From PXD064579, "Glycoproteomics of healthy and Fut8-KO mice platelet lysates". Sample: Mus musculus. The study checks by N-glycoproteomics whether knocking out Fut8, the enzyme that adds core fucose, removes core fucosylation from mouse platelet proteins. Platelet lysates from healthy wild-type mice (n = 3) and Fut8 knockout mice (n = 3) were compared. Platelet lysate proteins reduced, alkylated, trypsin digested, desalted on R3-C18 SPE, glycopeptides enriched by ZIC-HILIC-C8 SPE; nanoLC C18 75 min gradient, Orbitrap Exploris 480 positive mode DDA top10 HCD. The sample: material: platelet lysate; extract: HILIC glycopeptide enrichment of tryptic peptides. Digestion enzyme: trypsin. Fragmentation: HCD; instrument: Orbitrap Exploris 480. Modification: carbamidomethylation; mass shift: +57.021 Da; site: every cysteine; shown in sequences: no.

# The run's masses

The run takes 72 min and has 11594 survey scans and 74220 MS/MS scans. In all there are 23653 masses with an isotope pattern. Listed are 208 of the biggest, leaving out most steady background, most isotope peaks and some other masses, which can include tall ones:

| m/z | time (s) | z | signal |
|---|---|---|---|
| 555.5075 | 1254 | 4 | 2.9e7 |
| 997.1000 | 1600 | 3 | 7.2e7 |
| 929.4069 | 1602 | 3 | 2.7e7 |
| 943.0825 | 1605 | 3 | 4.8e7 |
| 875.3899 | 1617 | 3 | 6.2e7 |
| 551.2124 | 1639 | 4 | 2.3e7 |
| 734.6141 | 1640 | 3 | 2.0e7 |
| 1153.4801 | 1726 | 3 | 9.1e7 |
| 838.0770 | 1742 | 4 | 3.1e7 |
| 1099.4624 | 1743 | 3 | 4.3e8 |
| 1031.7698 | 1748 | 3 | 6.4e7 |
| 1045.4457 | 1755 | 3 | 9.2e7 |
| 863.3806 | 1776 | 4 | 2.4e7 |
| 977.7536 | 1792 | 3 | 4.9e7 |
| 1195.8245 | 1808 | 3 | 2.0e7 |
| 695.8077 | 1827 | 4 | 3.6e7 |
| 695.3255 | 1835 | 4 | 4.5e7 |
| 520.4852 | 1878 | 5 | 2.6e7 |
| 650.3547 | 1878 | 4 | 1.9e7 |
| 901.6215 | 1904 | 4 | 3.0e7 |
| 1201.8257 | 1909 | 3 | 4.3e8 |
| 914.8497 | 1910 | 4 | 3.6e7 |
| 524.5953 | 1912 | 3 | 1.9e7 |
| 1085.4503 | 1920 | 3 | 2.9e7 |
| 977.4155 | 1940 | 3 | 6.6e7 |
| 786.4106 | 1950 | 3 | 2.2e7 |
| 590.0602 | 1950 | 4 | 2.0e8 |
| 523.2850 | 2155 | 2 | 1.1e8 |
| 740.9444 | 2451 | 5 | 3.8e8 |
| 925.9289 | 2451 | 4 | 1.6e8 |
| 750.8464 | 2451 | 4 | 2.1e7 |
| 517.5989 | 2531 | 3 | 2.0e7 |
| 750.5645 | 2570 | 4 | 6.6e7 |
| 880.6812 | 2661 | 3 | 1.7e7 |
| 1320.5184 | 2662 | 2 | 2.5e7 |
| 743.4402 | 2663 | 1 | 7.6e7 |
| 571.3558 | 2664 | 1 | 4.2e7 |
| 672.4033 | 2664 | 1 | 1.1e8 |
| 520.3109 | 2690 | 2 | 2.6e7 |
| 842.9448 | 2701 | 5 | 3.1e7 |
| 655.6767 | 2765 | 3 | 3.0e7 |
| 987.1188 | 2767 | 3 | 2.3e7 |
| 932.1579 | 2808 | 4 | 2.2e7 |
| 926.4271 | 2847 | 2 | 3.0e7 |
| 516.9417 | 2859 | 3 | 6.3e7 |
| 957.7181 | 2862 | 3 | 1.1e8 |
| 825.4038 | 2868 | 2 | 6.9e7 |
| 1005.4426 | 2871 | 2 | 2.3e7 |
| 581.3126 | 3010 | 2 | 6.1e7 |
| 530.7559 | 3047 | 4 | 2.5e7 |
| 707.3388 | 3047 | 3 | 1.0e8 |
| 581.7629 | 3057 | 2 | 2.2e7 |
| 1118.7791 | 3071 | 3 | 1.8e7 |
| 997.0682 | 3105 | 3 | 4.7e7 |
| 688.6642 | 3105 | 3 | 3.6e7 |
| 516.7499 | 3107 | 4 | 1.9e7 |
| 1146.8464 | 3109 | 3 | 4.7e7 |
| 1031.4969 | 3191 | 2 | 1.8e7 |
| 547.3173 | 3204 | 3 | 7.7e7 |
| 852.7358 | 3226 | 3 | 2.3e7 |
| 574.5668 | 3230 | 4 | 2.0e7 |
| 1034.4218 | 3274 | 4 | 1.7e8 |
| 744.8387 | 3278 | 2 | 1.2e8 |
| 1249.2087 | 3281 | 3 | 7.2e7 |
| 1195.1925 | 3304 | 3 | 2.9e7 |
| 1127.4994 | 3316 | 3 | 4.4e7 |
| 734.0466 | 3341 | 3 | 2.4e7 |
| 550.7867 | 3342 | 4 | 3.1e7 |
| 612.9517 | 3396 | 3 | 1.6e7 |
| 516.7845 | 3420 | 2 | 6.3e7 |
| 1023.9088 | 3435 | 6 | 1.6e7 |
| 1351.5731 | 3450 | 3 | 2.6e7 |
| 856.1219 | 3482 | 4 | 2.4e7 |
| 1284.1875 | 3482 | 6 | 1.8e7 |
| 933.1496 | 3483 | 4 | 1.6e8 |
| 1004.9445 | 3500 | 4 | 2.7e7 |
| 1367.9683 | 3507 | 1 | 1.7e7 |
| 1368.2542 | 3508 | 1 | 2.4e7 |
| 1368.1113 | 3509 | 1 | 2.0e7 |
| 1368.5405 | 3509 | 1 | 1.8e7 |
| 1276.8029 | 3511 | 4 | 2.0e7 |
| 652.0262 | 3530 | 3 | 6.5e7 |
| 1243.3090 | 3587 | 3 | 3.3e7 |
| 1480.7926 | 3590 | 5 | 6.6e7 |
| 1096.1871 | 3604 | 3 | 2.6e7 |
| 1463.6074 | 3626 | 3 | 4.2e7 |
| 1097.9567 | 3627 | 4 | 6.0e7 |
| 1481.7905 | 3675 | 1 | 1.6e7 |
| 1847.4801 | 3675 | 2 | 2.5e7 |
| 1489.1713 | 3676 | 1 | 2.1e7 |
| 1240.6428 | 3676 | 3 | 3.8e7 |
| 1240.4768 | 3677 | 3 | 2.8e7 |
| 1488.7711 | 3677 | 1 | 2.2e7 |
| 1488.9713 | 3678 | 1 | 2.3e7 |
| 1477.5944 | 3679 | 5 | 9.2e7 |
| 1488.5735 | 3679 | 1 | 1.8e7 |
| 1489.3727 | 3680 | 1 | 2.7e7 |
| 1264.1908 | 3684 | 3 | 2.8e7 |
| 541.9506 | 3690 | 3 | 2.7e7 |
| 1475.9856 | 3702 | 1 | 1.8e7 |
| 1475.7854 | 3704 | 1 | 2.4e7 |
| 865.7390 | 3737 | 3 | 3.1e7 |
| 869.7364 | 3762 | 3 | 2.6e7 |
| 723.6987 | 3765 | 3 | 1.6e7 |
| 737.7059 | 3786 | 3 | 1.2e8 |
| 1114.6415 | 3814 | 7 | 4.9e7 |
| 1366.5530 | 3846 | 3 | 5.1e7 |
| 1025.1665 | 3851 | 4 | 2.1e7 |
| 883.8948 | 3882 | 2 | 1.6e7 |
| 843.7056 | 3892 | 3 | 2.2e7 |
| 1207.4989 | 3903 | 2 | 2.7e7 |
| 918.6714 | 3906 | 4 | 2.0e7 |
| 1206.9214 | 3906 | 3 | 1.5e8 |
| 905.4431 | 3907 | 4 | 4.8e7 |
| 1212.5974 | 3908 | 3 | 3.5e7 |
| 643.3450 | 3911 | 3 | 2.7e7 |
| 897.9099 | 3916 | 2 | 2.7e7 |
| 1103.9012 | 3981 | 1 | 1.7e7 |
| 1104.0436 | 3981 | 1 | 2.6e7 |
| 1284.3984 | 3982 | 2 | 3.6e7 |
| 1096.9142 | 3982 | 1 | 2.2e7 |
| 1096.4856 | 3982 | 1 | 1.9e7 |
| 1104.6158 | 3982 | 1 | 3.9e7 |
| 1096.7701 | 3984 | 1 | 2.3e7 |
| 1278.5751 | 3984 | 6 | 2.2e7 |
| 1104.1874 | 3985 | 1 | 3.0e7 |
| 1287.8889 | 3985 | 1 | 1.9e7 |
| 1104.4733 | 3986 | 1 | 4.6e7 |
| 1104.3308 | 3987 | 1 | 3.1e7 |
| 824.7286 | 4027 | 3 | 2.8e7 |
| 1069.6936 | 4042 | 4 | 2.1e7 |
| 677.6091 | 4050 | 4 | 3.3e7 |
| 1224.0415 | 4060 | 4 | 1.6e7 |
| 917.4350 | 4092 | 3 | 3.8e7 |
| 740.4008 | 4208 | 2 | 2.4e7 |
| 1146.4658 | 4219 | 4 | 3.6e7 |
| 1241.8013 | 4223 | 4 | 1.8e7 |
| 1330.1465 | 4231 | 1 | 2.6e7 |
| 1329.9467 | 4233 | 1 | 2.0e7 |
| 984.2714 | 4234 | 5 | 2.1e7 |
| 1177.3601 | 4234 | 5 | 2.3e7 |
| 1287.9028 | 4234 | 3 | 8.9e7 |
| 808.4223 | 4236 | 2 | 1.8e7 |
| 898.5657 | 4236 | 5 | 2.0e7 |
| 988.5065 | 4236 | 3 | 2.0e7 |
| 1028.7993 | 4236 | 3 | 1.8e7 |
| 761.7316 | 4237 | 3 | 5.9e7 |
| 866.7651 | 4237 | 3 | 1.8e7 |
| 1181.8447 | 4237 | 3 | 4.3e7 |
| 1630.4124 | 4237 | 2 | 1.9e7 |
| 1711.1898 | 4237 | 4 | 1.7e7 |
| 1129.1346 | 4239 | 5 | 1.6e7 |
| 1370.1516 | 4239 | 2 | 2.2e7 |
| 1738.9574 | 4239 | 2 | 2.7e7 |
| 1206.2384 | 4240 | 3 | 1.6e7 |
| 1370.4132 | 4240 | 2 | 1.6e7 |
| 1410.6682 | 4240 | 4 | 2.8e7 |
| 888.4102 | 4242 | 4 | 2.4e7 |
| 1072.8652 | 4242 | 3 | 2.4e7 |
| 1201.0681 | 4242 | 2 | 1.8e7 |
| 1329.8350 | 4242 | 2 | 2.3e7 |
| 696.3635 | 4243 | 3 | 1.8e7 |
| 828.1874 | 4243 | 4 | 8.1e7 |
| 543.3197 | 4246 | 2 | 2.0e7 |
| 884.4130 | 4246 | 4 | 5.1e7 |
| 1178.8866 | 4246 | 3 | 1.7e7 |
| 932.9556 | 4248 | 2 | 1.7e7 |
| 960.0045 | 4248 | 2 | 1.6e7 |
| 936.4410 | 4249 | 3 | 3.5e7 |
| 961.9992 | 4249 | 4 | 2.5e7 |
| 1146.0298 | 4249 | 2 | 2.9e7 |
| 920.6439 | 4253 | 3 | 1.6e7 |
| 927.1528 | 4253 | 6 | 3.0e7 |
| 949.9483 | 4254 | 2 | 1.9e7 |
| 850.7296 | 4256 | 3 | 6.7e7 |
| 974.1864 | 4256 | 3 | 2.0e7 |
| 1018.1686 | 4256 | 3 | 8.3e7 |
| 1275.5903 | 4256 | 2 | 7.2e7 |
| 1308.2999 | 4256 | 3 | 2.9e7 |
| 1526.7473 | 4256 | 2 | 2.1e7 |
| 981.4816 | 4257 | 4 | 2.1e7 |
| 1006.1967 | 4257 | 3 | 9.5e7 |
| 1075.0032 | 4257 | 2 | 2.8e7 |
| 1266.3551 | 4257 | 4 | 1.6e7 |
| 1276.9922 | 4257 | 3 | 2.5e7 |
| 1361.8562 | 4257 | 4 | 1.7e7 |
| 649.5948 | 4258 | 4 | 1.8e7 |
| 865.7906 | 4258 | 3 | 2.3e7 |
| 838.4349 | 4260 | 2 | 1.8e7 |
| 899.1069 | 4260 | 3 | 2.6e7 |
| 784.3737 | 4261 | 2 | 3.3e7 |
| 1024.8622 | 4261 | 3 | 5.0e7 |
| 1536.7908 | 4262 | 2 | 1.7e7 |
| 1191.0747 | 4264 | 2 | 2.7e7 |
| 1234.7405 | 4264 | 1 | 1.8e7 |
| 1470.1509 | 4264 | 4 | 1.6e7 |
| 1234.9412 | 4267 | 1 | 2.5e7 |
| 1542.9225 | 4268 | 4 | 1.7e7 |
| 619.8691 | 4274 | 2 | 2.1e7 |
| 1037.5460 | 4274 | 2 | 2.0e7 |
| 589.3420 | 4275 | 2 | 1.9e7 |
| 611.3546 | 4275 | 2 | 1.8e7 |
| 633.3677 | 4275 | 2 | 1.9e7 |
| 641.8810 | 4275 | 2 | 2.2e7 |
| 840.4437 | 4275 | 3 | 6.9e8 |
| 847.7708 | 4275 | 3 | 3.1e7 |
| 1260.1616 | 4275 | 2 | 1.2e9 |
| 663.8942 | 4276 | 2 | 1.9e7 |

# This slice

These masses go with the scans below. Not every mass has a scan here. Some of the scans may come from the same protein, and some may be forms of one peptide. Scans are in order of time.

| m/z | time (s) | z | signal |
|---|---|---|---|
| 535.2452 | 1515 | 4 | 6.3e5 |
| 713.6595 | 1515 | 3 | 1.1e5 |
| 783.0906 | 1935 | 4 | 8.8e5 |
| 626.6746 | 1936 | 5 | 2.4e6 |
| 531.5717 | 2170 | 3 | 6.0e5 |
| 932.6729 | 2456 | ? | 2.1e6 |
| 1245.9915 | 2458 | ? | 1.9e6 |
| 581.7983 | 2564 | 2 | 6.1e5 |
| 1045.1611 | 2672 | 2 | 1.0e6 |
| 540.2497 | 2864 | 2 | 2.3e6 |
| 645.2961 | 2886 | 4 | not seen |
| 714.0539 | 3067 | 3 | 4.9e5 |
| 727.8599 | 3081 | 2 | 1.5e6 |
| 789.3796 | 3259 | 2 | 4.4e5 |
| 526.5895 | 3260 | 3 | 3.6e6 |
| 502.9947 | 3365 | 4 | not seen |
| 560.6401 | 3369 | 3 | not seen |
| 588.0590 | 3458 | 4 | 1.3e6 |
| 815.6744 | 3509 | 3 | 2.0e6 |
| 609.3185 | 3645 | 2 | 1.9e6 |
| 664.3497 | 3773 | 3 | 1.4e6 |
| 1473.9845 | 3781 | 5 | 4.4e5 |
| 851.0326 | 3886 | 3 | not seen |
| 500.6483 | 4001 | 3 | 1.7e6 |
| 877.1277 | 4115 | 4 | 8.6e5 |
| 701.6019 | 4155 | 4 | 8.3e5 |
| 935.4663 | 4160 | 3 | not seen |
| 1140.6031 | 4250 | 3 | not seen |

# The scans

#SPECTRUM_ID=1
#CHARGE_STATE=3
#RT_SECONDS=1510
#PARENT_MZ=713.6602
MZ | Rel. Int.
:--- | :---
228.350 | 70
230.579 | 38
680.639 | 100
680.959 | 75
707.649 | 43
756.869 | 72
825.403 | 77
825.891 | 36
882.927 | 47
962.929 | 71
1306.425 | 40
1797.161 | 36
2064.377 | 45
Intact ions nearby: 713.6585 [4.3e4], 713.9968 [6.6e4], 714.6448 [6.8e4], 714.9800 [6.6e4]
Fragment ions:
756.87: y14²⁺
825.40: y15²⁺ +H
882.93: y16²⁺ +D
962.93: y17²⁺ +C
707.65: precursor-NH3³⁺
Candidate peptides:
1) VNCDHGPRPSCANSQSPVR as its M+1 isotope (weak)
From: von Willebrand factor (Vwf, Q8CIZ8), if the peptide is right

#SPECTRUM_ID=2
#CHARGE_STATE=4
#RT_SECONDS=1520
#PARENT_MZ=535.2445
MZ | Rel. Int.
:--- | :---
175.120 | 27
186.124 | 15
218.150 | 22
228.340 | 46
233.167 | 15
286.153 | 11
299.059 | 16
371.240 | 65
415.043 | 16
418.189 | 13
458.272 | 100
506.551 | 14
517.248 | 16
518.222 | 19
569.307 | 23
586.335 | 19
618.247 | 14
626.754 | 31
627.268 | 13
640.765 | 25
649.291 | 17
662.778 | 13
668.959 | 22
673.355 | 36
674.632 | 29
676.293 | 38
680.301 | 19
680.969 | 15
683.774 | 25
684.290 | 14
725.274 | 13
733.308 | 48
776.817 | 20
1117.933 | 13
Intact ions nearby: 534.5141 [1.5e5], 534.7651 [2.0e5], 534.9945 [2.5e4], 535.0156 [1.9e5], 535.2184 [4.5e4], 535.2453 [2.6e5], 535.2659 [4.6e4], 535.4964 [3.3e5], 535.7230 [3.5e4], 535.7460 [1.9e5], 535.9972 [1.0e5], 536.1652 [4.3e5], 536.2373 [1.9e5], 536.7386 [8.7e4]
Fragment ions:
175.12: y1 +R
371.24: y3 +PV
186.12: y3²⁺
458.27: y4 +S
586.34: y5 +Q
673.36: y6 +S
680.30: y18³⁺
640.77: b11²⁺
676.29: b12²⁺ +A
733.31: b13²⁺ +N
776.82: b14²⁺ +S
518.22: b14³⁺
569.31: y5-NH3
Candidate peptides:
1) VNCDHGPRPSCANSQSPVR (strong)
From: von Willebrand factor (Vwf, Q8CIZ8)

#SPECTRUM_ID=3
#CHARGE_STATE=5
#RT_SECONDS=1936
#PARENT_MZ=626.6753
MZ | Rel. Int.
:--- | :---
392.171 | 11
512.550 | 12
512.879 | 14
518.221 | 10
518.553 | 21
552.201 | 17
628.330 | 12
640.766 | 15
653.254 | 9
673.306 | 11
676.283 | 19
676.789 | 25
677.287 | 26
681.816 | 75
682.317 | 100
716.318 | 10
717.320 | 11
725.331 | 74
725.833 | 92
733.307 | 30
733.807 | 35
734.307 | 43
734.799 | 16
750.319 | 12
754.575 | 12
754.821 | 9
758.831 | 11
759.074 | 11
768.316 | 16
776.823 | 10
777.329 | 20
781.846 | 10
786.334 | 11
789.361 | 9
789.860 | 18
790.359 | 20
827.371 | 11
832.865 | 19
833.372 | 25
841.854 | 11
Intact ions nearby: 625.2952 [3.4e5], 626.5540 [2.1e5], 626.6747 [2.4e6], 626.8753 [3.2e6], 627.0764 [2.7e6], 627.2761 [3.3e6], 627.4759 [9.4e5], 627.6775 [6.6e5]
Relative to scan 2, this peptide measures about 991.39 Da heavier. Shared peaks include scan 2's b11²⁺, b12²⁺, b13²⁺, b14²⁺ and b14³⁺. Moved by the same mass, divided by the ion's charge: scan 2's y3²⁺ to 681.82 (y11²⁺ here).
Fragment ions:
392.17: y3 +GCR
552.20: y4 +C
653.25: y5 +T
681.82: y11²⁺
725.33: y12²⁺ +S
789.36: y13²⁺ +Q
640.77: b11²⁺
676.28: b12²⁺ +A
733.31: b13²⁺ +N
776.82: b14²⁺ +S
518.22: b14³⁺
673.31: y11-NH3²⁺
768.32: b14-NH3²⁺
676.79: b12²⁺ 13C
677.29: b12²⁺ 13C2
682.32: y11²⁺ 13C
725.83: y12²⁺ 13C
733.81: b13²⁺ 13C
734.31: b13²⁺ 13C2
Candidate peptides:
1) VNCDHGPRPSCANSQSPVRVEETCGCR (strong)
From: von Willebrand factor (Vwf, Q8CIZ8)

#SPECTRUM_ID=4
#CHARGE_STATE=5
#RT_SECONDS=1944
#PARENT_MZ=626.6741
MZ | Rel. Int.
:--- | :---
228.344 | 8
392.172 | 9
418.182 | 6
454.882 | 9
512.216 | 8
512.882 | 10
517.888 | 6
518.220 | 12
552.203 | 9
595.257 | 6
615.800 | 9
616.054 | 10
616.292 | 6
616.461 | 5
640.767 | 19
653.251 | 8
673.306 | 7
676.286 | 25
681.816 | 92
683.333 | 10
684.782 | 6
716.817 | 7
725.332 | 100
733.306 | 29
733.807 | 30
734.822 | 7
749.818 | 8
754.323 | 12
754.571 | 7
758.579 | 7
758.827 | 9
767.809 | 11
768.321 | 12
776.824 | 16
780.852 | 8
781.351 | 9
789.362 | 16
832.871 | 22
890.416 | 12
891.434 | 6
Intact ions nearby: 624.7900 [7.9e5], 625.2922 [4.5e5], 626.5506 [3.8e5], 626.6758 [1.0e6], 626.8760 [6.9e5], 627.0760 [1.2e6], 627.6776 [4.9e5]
Same precursor as scan 3 and at about the same time. The peaks in common include that scan's b14²⁺, b14³⁺, y3, y4, y5, y11²⁺, y12²⁺ and y13²⁺.
Fragment ions:
392.17: y3 +GCR
552.20: y4 +C
653.25: y5 +T
681.82: y11²⁺
454.88: y11³⁺
725.33: y12²⁺ +S
789.36: y13²⁺ +Q
832.87: y14²⁺ +S
640.77: b11²⁺
676.29: b12²⁺ +A
733.31: b13²⁺ +N
776.82: b14²⁺ +S
518.22: b14³⁺
673.31: y11-NH3²⁺
716.82: y12-NH3²⁺
780.85: y13-NH3²⁺
733.81: b13²⁺ 13C
781.35: y13-NH3²⁺ 13C
Candidate peptides:
1) VNCDHGPRPSCANSQSPVRVEETCGCR (strong)
From: von Willebrand factor (Vwf, Q8CIZ8)

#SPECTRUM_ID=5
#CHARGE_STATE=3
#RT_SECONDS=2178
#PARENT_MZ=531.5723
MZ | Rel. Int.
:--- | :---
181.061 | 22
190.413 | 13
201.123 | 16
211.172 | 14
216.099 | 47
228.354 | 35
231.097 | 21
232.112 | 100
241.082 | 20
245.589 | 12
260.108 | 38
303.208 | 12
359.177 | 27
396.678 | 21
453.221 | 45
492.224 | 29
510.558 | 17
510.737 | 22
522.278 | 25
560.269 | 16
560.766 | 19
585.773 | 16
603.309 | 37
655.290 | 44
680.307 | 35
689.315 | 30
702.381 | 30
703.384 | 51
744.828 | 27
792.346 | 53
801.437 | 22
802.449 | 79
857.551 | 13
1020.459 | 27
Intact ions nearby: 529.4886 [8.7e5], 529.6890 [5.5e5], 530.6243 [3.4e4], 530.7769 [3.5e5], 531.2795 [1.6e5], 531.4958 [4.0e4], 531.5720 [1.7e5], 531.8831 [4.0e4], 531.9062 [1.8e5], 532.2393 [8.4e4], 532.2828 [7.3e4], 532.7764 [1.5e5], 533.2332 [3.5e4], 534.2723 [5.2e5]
Fragment ions:
492.22: y4
655.29: y5 +Y
792.35: y6 +H
396.68: y6²⁺
453.22: y7²⁺ +I
1020.46: y8 +D
510.74: y8²⁺
560.27: y9²⁺ +V
689.32: y11²⁺ +EE
216.10: b2 +SQ
680.31: y11-H2O²⁺
744.83: y12-NH3²⁺
560.77: y9²⁺ 13C
Candidate peptides:
1) SQEEVDIHYCQGK (very strong)
From: von Willebrand factor (Vwf, Q8CIZ8)

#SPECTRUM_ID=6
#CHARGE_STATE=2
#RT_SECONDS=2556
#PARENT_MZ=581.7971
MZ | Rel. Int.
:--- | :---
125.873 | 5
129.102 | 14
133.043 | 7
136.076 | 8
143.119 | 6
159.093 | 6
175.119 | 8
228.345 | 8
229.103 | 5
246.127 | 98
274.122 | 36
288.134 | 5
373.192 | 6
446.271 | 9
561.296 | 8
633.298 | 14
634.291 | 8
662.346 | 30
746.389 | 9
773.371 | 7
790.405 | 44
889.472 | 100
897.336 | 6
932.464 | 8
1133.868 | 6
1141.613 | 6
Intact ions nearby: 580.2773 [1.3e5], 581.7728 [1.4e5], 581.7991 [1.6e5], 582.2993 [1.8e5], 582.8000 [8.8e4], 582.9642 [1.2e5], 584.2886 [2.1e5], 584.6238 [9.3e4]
Fragment ions:
175.12: y1 +R
446.27: y4 +AIS
561.30: y5 +D
662.35: y6 +T
790.41: y7 +Q
889.47: y8 +V
274.12: b2 +CI
373.19: b3 +V
773.37: y7-NH3
133.04: a1
246.13: a2
Candidate peptides:
1) CIVQTDAISR (very strong)
From: von Willebrand factor (Vwf, Q8CIZ8)

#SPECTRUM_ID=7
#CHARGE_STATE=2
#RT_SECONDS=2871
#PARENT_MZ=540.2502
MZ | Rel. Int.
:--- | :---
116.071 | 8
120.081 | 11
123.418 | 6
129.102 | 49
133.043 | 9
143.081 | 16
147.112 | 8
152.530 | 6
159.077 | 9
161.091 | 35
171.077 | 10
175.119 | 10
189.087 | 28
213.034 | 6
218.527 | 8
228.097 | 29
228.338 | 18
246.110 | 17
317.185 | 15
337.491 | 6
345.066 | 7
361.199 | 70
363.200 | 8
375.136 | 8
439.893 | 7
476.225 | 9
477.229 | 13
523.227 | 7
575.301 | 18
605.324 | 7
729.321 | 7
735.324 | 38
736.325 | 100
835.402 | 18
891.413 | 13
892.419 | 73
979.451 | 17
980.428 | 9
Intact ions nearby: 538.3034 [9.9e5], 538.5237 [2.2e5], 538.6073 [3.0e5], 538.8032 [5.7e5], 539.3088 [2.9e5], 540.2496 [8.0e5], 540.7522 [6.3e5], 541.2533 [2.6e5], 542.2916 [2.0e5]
Fragment ions:
175.12: y1 +R
361.20: y2 +W
476.23: y3 +D
575.30: y4 +V
735.32: y5 +C
891.41: y7 +GV
189.09: b2 +TS
246.11: b3 +G
171.08: b2-H2O
228.10: b3-H2O
161.09: a2
375.14: int. CVD
133.04: imm C(cam)
Candidate peptides:
1) TSGVCVDWR (very strong)
From: von Willebrand factor (Vwf, Q8CIZ8)

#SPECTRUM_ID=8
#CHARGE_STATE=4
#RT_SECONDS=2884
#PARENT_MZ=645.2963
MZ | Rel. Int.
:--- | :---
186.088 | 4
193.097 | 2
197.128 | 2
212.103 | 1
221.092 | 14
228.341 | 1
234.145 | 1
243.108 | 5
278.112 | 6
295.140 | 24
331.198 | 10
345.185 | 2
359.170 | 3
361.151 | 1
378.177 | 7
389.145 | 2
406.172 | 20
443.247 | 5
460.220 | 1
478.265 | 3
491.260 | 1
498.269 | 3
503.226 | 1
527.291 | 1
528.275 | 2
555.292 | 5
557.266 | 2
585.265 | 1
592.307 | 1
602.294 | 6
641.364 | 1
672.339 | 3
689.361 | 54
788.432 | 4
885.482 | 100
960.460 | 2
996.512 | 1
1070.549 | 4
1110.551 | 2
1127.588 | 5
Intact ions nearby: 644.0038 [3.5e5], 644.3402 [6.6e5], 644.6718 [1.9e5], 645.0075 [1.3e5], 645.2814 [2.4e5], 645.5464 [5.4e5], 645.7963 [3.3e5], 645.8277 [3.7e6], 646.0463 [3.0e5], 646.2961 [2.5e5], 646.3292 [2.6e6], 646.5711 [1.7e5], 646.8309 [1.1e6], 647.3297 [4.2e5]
Fragment ions:
527.29: b5
491.26: b10-H2O²⁺
1110.55: b11-H2O
Candidate peptides:
1) KNGINLSGNTEENMNCAYLHNGK (weak)
From: C-type lectin domain family 1 member B (Clec1b, Q9JL99), if the peptide is right
Likely also present: YGGQPVPNFPSK/2 at m/z 645.83, with b2 221.09, y2 234.15, b3 278.11, y3 331.20, b4 406.17, y4 478.27, b5 503.23, y5 592.31, b6 602.29, y6 689.36, y7 788.43, y8 885.48, b9 960.46, y11 1127.59

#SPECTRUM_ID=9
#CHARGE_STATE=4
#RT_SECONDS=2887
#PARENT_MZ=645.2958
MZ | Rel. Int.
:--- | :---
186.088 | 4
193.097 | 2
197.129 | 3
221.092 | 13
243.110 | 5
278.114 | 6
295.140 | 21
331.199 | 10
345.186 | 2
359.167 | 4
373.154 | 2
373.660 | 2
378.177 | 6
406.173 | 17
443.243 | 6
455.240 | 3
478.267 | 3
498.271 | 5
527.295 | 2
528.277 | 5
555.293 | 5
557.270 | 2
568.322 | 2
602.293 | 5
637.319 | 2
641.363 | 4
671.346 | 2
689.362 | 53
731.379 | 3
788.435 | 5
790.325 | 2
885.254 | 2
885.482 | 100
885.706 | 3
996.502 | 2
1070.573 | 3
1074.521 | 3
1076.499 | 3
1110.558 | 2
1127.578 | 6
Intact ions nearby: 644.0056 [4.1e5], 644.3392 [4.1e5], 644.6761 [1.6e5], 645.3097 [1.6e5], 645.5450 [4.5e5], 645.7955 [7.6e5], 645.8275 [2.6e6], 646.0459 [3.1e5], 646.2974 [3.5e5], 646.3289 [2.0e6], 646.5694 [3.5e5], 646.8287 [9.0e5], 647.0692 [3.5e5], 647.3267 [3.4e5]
Fragment ions:
455.24: y4
568.32: y5 +L
731.38: y6 +Y
1076.50: y9 +NCA
790.33: y13²⁺
527.30: b5
1110.56: b11-H2O
Candidate peptides:
1) KNGINLSGNTEENMNCAYLHNGK (strong)
From: C-type lectin domain family 1 member B (Clec1b, Q9JL99)
Likely also present: YGGQPVPNFPSK/2 at m/z 645.83, with b2 221.09, b3 278.11, y3 331.20, b4 406.17, y4 478.27, b6 602.29, y6 689.36, y7 788.44, y8 885.48, y10 1070.57

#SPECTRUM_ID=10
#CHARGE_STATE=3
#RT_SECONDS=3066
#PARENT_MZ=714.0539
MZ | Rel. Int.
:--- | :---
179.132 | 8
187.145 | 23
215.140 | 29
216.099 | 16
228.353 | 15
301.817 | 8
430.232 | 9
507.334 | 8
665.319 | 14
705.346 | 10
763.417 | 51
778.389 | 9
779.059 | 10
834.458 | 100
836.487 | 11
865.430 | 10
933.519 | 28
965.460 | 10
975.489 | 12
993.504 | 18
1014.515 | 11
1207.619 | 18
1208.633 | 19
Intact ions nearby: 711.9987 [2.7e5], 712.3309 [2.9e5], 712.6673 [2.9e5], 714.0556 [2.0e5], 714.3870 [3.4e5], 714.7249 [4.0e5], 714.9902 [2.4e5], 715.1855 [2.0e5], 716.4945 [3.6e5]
Fragment ions:
763.42: y7
933.52: y9 +VA
215.14: b2 +IT
430.23: b4 +SQ
834.46: b7 +IKY
1207.62: b11
187.15: a2
Candidate peptides:
1) ITSQIKYTGSQVASTSEVLK (strong)
From: von Willebrand factor (Vwf, Q8CIZ8)

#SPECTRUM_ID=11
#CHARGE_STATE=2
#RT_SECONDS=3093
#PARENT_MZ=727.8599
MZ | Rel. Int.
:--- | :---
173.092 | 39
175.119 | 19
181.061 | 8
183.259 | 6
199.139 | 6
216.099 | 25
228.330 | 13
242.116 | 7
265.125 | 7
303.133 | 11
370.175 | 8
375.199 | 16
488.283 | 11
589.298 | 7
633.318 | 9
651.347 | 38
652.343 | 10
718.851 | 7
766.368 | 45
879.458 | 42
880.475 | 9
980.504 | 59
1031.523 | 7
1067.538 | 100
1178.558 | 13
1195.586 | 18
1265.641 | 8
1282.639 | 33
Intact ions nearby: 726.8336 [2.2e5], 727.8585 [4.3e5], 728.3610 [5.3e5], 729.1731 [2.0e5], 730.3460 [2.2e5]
Fragment ions:
175.12: y1 +R
375.20: y3 +AE
488.28: y4 +I
651.35: y5 +Y
766.37: y6 +D
879.46: y7 +L
980.50: y8 +T
1067.54: y9 +S
1282.64: y11 +SQ
173.09: b2 +TA
589.30: y10-H2O²⁺
242.12: b3-H2O
370.18: b4-H2O
718.85: precursor-H2O²⁺
216.10: int. SQ
303.13: int. SQS
Candidate peptides:
1) TASQSTLDYIAER (very strong)
From: C-type lectin domain family 1 member B (Clec1b, Q9JL99)

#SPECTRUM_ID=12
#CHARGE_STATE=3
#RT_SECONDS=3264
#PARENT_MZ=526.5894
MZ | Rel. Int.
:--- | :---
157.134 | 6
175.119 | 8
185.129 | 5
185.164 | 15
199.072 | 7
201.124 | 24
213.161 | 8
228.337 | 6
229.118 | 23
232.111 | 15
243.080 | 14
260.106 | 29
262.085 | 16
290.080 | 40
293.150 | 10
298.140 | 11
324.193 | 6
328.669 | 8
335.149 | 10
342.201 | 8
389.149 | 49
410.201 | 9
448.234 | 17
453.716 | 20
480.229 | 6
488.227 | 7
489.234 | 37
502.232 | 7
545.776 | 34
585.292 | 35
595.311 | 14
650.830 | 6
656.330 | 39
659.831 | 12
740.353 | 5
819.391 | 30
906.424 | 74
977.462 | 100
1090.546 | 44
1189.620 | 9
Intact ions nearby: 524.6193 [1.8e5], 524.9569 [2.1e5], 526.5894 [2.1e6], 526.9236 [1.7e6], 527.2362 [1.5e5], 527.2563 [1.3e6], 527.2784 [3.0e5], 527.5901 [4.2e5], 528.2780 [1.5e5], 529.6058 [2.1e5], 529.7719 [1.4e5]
Fragment ions:
175.12: y1 +R
335.15: y2 +C
448.23: y3 +L
585.29: y4 +H
293.15: y4²⁺
656.33: y5 +A
328.67: y5²⁺
819.39: y6 +Y
410.20: y6²⁺
906.42: y7 +S
453.72: y7²⁺
977.46: y8 +A
489.23: y8²⁺
1090.55: y9 +I
545.78: y9²⁺
1189.62: y10 +V
595.31: y10²⁺
659.83: y11²⁺ +E
260.11: b2 +VC
389.15: b3 +E
480.23: y8-H2O²⁺
650.83: y11-H2O²⁺
232.11: a2
157.13: int. IA-CO
185.13: int. IA
185.16: int. VI-CO
201.12: int. EV-CO
213.16: int. VI
229.12: int. EV
262.09: int. CE-CO
290.08: int. CE
324.19: int. EVI-H2O
342.20: int. EVI
502.23: int. CEVI
Candidate peptides:
1) VCEVIASYAHLCR (very strong)
From: von Willebrand factor (Vwf, Q8CIZ8)

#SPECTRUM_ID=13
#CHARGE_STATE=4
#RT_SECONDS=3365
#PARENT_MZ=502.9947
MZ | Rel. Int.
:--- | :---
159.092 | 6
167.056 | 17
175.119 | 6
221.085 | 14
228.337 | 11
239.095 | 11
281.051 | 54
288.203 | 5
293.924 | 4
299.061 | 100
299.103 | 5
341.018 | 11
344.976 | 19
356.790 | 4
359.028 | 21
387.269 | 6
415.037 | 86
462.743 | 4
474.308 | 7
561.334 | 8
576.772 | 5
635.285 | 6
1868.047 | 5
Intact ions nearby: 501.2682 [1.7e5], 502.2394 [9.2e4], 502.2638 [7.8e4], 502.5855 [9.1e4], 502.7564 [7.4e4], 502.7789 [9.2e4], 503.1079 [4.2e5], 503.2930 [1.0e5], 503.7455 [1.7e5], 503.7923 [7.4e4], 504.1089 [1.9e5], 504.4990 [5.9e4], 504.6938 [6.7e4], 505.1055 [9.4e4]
Fragment ions:
175.12: y1 +R
288.20: y2 +L
387.27: y3 +V
474.31: y4 +S
561.33: y5 +S
159.09: imm W
Candidate peptides:
1) QNSKKDWMWEDSSVLR (strong)
From: C-type lectin domain family 1 member B (Clec1b, Q9JL99)

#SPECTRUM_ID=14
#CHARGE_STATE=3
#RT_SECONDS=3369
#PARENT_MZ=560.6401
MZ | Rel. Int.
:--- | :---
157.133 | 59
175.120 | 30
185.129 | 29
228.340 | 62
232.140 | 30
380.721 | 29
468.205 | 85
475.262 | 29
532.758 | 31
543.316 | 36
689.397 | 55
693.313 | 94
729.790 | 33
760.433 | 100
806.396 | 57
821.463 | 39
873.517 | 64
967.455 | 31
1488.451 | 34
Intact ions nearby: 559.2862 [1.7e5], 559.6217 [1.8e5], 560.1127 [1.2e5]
Fragment ions:
760.43: y6
380.72: y6²⁺
873.52: y7 +I
693.31: b5
806.40: b6 +L
Candidate peptides:
1) KFCQELIRQSEIK as its M+1 isotope (moderate)
From: C-type lectin domain family 1 member B (Clec1b, Q9JL99), if the peptide is right

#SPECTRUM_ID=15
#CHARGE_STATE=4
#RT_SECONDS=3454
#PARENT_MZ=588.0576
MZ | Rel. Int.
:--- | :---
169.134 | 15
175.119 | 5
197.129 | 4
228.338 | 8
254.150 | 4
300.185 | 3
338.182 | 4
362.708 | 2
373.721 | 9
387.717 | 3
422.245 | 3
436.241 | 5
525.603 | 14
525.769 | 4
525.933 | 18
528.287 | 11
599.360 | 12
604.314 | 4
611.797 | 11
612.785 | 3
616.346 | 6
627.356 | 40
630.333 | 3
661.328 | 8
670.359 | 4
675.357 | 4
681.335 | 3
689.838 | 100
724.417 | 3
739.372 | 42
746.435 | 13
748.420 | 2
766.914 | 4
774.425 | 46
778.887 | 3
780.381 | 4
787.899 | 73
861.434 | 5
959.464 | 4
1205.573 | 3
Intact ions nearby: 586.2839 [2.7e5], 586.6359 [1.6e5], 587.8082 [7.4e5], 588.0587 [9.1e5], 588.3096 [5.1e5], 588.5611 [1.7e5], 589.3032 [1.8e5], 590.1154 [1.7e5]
Fragment ions:
175.12: y1 +R
616.35: y5
525.77: y8²⁺ +RYD
611.80: y10²⁺ +GD
661.33: y11²⁺ +V
689.84: y12²⁺ +G
739.37: y13²⁺ +V
787.90: y14²⁺ +P
525.60: y14³⁺
861.43: y15²⁺ +F
528.29: b5
627.36: b6 +V
774.43: b7 +F
387.72: b7²⁺
436.24: b8²⁺ +P
778.89: y14-H2O²⁺
599.36: a6
746.44: a7
169.13: int. PV-CO
197.13: int. PV
254.15: int. PVG
525.93: y14³⁺ 13C
Candidate peptides:
1) SNRVAVFPVGVGDRYDEAQLR as its M+1 isotope (very strong)
From: von Willebrand factor (Vwf, Q8CIZ8)

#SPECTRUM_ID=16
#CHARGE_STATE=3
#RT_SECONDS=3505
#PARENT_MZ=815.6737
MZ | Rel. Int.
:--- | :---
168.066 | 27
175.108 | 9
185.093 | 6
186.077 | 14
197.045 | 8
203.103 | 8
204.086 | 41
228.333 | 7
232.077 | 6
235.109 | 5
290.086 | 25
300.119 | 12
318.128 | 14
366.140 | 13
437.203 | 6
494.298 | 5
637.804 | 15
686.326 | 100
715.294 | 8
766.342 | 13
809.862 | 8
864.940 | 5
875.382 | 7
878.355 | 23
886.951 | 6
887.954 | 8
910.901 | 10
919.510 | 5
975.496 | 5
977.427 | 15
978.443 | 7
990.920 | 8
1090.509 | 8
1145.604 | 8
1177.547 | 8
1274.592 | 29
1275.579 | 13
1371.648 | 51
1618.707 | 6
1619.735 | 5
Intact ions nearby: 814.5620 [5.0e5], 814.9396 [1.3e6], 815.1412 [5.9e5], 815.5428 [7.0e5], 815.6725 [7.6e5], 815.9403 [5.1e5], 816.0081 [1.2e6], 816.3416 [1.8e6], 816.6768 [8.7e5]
Fragment ions:
715.29: y5
878.36: y6 +Y
977.43: y7 +V
1090.51: y8 +L
1177.55: y9 +S
1274.59: y10 +P
637.80: y10²⁺
1371.65: y11 +P
686.33: y11²⁺
766.34: y12²⁺ +C
1618.71: y13 +S
809.86: y13²⁺
875.38: y14²⁺ +M
910.90: y15²⁺ +A
990.92: y16²⁺ +C
203.10: b2 +TT
318.13: b3 +D
185.09: b2-H2O
300.12: b3-H2O
175.11: a2
232.08: int. CA
494.30: int. PPSLV
Candidate peptides:
1) TTDFCAMSCPPSLVYNHCER (very strong)
From: von Willebrand factor (Vwf, Q8CIZ8)

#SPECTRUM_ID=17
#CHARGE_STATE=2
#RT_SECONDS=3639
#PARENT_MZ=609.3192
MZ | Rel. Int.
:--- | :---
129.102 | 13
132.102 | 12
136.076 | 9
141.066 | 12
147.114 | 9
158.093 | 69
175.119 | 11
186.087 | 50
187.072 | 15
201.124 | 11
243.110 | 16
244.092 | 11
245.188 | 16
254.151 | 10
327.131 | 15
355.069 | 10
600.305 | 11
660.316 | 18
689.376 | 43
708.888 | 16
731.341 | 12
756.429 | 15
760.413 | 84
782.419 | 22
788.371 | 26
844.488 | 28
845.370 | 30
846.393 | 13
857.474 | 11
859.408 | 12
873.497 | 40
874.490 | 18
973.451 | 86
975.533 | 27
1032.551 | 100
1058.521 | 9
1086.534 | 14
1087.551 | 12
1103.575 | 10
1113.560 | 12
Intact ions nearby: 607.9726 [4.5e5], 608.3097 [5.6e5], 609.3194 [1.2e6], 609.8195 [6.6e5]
Fragment ions:
132.10: y1 +L
245.19: y2 +L
844.49: y7
975.53: y8 +M
1032.55: y9 +G
1103.58: y10 +A
186.09: b2 +NA
243.11: b3 +G
973.45: b9
1086.53: b10 +L
158.09: a2
600.31: precursor-H2O²⁺
244.09: int. DQ
Candidate peptides:
1) NAGMTRVDQLL (very strong)
From: C-type lectin domain family 1 member B (Clec1b, Q9JL99)

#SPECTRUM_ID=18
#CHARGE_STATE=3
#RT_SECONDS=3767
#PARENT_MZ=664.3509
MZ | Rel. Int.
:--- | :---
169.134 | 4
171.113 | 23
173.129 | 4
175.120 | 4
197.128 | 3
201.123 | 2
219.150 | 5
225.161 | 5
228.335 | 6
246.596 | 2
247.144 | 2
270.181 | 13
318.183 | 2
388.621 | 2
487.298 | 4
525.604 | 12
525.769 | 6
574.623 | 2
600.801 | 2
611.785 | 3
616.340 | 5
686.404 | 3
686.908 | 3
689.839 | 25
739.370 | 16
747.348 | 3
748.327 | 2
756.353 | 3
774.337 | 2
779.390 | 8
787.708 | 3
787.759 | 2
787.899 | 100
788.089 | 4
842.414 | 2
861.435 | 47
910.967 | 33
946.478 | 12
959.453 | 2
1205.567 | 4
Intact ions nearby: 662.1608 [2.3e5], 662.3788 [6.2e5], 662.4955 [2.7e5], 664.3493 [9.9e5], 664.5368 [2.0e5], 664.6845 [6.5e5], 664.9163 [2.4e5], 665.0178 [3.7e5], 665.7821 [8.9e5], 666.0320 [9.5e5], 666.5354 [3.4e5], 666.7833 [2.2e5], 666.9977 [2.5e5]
Fragment ions:
175.12: y1 +R
487.30: y4 +AQL
616.34: y5 +E
525.77: y8²⁺ +RYD
689.84: y12²⁺
739.37: y13²⁺ +V
787.90: y14²⁺ +P
861.44: y15²⁺ +F
574.62: y15³⁺
910.97: y16²⁺ +V
946.48: y17²⁺ +A
171.11: b2 +VA
270.18: b3 +V
779.39: b15-H2O²⁺
169.13: int. PV-CO
197.13: int. PV
219.15: int. VF-CO
247.14: int. VF
318.18: int. AVF
Candidate peptides:
1) VAVFPVGVGDRYDEAQLR (very strong)
From: von Willebrand factor (Vwf, Q8CIZ8)

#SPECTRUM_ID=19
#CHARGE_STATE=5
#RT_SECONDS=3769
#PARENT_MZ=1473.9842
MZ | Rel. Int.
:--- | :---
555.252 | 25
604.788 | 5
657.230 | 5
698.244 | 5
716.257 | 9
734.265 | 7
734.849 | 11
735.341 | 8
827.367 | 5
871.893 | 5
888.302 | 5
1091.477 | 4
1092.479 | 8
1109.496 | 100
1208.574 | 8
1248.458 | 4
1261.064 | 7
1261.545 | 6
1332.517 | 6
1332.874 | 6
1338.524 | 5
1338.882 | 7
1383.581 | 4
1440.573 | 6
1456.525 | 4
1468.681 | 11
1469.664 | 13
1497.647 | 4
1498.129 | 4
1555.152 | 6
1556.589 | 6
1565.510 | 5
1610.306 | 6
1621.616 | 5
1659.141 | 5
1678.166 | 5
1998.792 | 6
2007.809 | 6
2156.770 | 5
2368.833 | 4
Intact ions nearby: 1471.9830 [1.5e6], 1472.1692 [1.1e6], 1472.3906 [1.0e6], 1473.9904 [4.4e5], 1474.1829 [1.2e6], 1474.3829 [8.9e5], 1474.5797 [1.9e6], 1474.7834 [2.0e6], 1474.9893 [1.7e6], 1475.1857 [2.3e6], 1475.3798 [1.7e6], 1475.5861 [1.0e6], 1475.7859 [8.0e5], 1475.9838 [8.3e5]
Fragment ions: no ion series assigned
Candidate peptides: unidentified

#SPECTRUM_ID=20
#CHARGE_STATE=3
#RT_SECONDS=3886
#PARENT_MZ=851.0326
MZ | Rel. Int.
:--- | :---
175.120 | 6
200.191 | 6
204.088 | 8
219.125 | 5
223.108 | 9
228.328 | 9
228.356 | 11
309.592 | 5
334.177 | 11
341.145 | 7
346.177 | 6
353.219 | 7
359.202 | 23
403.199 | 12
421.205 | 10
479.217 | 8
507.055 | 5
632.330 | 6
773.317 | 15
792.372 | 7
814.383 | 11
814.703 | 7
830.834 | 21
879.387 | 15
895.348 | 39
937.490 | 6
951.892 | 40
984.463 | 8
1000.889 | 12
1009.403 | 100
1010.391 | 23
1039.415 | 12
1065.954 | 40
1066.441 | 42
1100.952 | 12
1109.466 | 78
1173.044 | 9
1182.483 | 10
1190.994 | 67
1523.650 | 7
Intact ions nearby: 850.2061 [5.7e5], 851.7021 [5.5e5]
Fragment ions:
175.12: y1 +R
359.20: y3 +PS
632.33: y5 +CL
879.39: y7 +SC
1039.42: y8 +C
773.32: y12²⁺
830.83: y13²⁺ +D
895.35: y14²⁺ +E
951.89: y15²⁺ +I
1009.40: y16²⁺ +D
1065.95: y17²⁺ +I
1109.47: y18²⁺ +S
1190.99: y19²⁺ +Y
334.18: b3 +AVY
421.21: b4 +S
1000.89: y16-NH3²⁺
1100.95: y18-NH3²⁺
1182.48: y19-NH3²⁺
403.20: b4-H2O
479.22: int. YSID
Candidate peptides:
1) AVYSIDIEDVQEQCSCCLPSR plus a sodium ion in place of a proton (+21.982 Da), site not determined (strong)
From: von Willebrand factor (Vwf, Q8CIZ8)

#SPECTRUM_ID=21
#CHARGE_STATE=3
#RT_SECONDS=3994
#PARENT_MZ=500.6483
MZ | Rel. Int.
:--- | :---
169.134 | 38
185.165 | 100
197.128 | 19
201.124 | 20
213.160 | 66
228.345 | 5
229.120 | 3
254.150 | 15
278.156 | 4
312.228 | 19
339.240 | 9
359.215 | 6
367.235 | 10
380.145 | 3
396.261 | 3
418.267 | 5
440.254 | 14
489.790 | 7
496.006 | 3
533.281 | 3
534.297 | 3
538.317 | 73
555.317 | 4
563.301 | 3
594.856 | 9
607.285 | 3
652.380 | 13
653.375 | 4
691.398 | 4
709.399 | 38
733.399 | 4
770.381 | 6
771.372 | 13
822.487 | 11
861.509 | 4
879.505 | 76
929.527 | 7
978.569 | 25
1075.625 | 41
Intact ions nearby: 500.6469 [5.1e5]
Fragment ions:
418.27: y4
652.38: y6 +PH
709.40: y7 +G
822.49: y8 +I
879.51: y9 +G
440.25: y9²⁺
978.57: y10 +V
489.79: y10²⁺
1075.63: y11 +P
538.32: y11²⁺
594.86: y12²⁺ +I
213.16: b2 +VI
312.23: b3 +V
201.12: y4-NH3²⁺
185.17: a2
169.13: int. PV-CO
197.13: int. PV
254.15: int. PVG
367.24: int. IPVG
Candidate peptides:
1) VIVIPVGIGPHASLK (very strong)
From: von Willebrand factor (Vwf, Q8CIZ8)

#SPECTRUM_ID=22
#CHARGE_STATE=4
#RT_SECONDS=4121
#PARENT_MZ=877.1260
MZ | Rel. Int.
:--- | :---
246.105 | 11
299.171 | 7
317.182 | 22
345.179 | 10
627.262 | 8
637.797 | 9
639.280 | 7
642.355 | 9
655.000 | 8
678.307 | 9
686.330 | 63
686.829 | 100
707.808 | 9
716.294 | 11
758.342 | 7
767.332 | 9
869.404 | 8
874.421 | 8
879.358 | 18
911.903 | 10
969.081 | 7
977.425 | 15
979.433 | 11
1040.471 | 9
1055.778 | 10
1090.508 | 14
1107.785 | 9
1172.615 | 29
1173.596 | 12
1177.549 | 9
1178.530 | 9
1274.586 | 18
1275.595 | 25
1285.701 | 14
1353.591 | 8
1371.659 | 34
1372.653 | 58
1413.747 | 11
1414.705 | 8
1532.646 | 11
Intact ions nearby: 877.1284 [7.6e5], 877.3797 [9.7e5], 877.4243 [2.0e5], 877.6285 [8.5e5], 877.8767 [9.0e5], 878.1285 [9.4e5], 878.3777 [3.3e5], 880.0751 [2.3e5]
Against scan 16, this peptide measures about 1060.48 Da heavier. The peaks in common include scan 16's y7, y8, y9, y10, y10²⁺, y11 and y11²⁺.
Fragment ions:
977.43: y7
1090.51: y8 +L
1177.55: y9 +S
1274.59: y10 +P
637.80: y10²⁺
1371.66: y11 +P
686.33: y11²⁺
246.11: b3 +TSG
345.18: b4 +V
317.18: a4
686.83: y11²⁺ 13C
1275.60: y10 13C
Candidate peptides:
1) TSGVCVDWRTTDFCAMSCPPSLVYNHCER (strong)
From: von Willebrand factor (Vwf, Q8CIZ8)

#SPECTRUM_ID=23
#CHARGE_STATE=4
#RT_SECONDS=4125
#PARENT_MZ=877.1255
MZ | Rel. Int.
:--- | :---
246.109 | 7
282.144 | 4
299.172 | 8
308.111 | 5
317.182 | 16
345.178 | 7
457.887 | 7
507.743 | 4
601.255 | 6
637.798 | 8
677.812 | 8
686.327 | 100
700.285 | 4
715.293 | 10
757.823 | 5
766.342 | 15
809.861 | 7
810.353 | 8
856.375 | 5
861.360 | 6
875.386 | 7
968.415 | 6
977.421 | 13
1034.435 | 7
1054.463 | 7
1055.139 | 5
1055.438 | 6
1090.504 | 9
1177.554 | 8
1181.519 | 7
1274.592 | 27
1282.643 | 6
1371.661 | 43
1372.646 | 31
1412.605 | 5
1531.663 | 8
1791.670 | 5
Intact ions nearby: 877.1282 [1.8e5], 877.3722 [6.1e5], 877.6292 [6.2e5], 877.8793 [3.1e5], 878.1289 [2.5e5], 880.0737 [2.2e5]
The same precursor as scan 22 and at about the same time. Recurring here: that scan's b4, y7, y8, y9, y10, y10²⁺, y11 and y11²⁺.
Fragment ions:
601.26: y4
715.29: y5 +N
977.42: y7 +VY
1090.50: y8 +L
1177.55: y9 +S
1274.59: y10 +P
637.80: y10²⁺
1371.66: y11 +P
686.33: y11²⁺
457.89: y11³⁺
1531.66: y12 +C
766.34: y12²⁺
809.86: y13²⁺ +S
875.39: y14²⁺ +M
1054.46: y25³⁺
246.11: b3 +TSG
345.18: b4 +V
677.81: y11-NH3²⁺
757.82: y12-NH3²⁺
1055.44: y17-H2O²⁺
317.18: a4
282.14: int. PPS
Candidate peptides:
1) TSGVCVDWRTTDFCAMSCPPSLVYNHCER (strong)
From: von Willebrand factor (Vwf, Q8CIZ8)

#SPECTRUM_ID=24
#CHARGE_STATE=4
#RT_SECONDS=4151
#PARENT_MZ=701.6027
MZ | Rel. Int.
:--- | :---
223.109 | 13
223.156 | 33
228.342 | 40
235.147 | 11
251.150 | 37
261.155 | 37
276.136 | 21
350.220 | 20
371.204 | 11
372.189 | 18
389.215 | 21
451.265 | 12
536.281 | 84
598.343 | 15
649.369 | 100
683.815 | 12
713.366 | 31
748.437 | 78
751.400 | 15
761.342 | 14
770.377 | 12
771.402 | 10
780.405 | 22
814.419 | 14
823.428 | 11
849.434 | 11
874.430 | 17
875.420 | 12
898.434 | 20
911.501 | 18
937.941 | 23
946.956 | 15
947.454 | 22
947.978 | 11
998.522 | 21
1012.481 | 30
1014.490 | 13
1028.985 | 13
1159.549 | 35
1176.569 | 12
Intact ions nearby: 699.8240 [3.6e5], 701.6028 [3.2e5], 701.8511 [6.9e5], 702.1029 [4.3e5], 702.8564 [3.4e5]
Fragment ions:
261.16: y2 +NK
389.22: y3 +Q
536.28: y4 +F
649.37: y5 +I
748.44: y6 +V
911.50: y7 +Y
998.52: y8 +S
251.15: b2 +HI
350.22: b3 +V
451.27: b4 +T
598.34: b5 +F
713.37: b6 +D
770.38: b7 +G
898.43: b8 +Q
1012.48: b9 +N
1159.55: b10 +F
751.40: b13²⁺ +KLT
823.43: b15²⁺ +GS
946.96: b17²⁺ +CS
371.20: y3-H2O
372.19: y3-NH3
771.40: b14-NH3²⁺
814.42: b15-H2O²⁺
937.94: b17-H2O²⁺
223.16: a2
276.14: int. FQ
947.45: b17²⁺ 13C
Candidate peptides:
1) HIVTFDGQNFKLTGSCSYVIFQNK (very strong)
From: von Willebrand factor (Vwf, Q8CIZ8)

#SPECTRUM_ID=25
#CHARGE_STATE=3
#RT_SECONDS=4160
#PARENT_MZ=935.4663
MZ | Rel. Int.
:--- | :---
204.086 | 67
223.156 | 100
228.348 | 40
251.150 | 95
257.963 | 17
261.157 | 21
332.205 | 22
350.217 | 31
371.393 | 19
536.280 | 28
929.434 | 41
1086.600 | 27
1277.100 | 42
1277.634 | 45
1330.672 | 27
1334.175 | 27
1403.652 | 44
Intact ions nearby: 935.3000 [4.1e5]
Fragment ions:
261.16: y2 +NK
536.28: y4 +FQ
1403.65: y12
1277.10: y22²⁺
251.15: b2 +HI
350.22: b3 +V
332.21: b3-H2O
223.16: a2
Candidate peptides:
1) HIVTFDGQNFKLTGSCSYVIFQNK as its M+1 isotope (weak)
From: von Willebrand factor (Vwf, Q8CIZ8), if the peptide is right

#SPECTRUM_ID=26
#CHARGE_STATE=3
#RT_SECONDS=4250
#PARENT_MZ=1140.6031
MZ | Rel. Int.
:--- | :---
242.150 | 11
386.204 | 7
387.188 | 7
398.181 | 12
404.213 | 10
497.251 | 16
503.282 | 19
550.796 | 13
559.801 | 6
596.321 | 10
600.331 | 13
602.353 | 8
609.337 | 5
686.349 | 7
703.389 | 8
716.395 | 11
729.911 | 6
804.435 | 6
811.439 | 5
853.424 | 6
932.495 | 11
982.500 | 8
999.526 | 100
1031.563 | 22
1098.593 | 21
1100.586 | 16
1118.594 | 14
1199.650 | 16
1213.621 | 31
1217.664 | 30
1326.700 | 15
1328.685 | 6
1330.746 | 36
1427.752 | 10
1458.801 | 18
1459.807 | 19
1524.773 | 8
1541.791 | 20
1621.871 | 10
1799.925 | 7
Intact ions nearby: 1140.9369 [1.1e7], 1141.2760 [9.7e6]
Fragment ions:
404.21: y3 +QEK
503.28: y4 +V
602.35: y5 +V
716.40: y6 +N
999.53: y8 +PW
1098.59: y9 +V
1213.62: y10 +D
1326.70: y11 +I
1427.75: y12 +T
1541.79: y13 +N
703.39: b7
804.44: b8 +T
932.50: b9 +Q
1031.56: b10 +V
1118.59: b11 +S
559.80: b11²⁺
1217.66: b12 +V
609.34: b12²⁺
1330.75: b13 +I
1458.80: b14 +Q
729.91: b14²⁺
1621.87: b15 +Y
811.44: b15²⁺
386.20: y3-H2O
387.19: y3-NH3
982.50: y8-NH3
1524.77: y13-NH3
1100.59: b11-H2O
550.80: b11-H2O²⁺
1199.65: b12-H2O
600.33: b12-H2O²⁺
242.15: int. IQ
398.18: int. PWN
497.25: int. VPWN
596.32: int. PWNVV
1459.81: b14 13C
Candidate peptides:
1) ANIGPHLTQVSVIQYGSINTIDVPWNVVQEK (very strong)
From: von Willebrand factor (Vwf, Q8CIZ8)

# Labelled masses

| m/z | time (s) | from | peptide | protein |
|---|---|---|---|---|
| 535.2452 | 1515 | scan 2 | VNCDHGPRPSCANSQSPVR | Vwf |
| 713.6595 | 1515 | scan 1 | VNCDHGPRPSCANSQSPVR as its M+1 isotope (uncertain) | Vwf, if the peptide is right |
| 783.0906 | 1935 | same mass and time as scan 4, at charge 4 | VNCDHGPRPSCANSQSPVRVEETCGCR | Vwf |
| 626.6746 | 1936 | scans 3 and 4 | VNCDHGPRPSCANSQSPVRVEETCGCR | Vwf |
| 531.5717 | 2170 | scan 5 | SQEEVDIHYCQGK | Vwf |
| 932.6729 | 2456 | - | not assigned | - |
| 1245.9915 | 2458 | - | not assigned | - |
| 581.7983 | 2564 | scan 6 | CIVQTDAISR | Vwf |
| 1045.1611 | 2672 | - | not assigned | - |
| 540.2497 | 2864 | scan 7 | TSGVCVDWR | Vwf |
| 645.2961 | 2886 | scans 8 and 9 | KNGINLSGNTEENMNCAYLHNGK | Clec1b |
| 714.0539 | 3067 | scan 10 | ITSQIKYTGSQVASTSEVLK | Vwf |
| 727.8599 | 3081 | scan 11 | TASQSTLDYIAER | Clec1b |
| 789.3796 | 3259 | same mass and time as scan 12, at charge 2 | VCEVIASYAHLCR | Vwf |
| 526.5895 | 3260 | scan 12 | VCEVIASYAHLCR | Vwf |
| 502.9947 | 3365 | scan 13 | QNSKKDWMWEDSSVLR | Clec1b |
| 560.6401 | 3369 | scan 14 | KFCQELIRQSEIK as its M+1 isotope (uncertain) | Clec1b, if the peptide is right |
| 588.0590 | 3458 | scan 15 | SNRVAVFPVGVGDRYDEAQLR as its M+1 isotope | Vwf |
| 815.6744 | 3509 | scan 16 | TTDFCAMSCPPSLVYNHCER | Vwf |
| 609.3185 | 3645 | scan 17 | NAGMTRVDQLL | Clec1b |
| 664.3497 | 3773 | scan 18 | VAVFPVGVGDRYDEAQLR | Vwf |
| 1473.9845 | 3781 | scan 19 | not assigned | - |
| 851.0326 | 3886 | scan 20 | AVYSIDIEDVQEQCSCCLPSR with a sodium ion in place of a proton (+21.982 Da); the site is not settled | Vwf |
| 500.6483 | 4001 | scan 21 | VIVIPVGIGPHASLK | Vwf |
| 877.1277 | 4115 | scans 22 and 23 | TSGVCVDWRTTDFCAMSCPPSLVYNHCER | Vwf |
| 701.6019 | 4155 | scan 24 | HIVTFDGQNFKLTGSCSYVIFQNK | Vwf |
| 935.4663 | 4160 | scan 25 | HIVTFDGQNFKLTGSCSYVIFQNK as its M+1 isotope (uncertain) | Vwf, if the peptide is right |
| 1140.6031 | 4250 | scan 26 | ANIGPHLTQVSVIQYGSINTIDVPWNVVQEK | Vwf |

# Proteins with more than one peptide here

- Scans 2, 3, 4, 5, 6, 7, 10, 12, 15, 16, 18, 20, 21, 22, 23, 24 and 26: 15 peptides of von Willebrand factor (Vwf, Q8CIZ8). These scans cover residues 1343-1362, 1409-1423, 1721-1751, 1817-1837, 1917-1943, 1957-1980, 2173-2214, 2605-2614, 2741-2753 and 2758-2778 of its 2813 residues. Scans 1 and 25 may belong here too.
- Scans 9, 11, 13 and 17: 4 peptides of C-type lectin domain family 1 member B (Clec1b, Q9JL99). These scans cover residues 140-152, 164-202 and 219-229 of its 229 residues. Scans 8 and 14 may belong here too.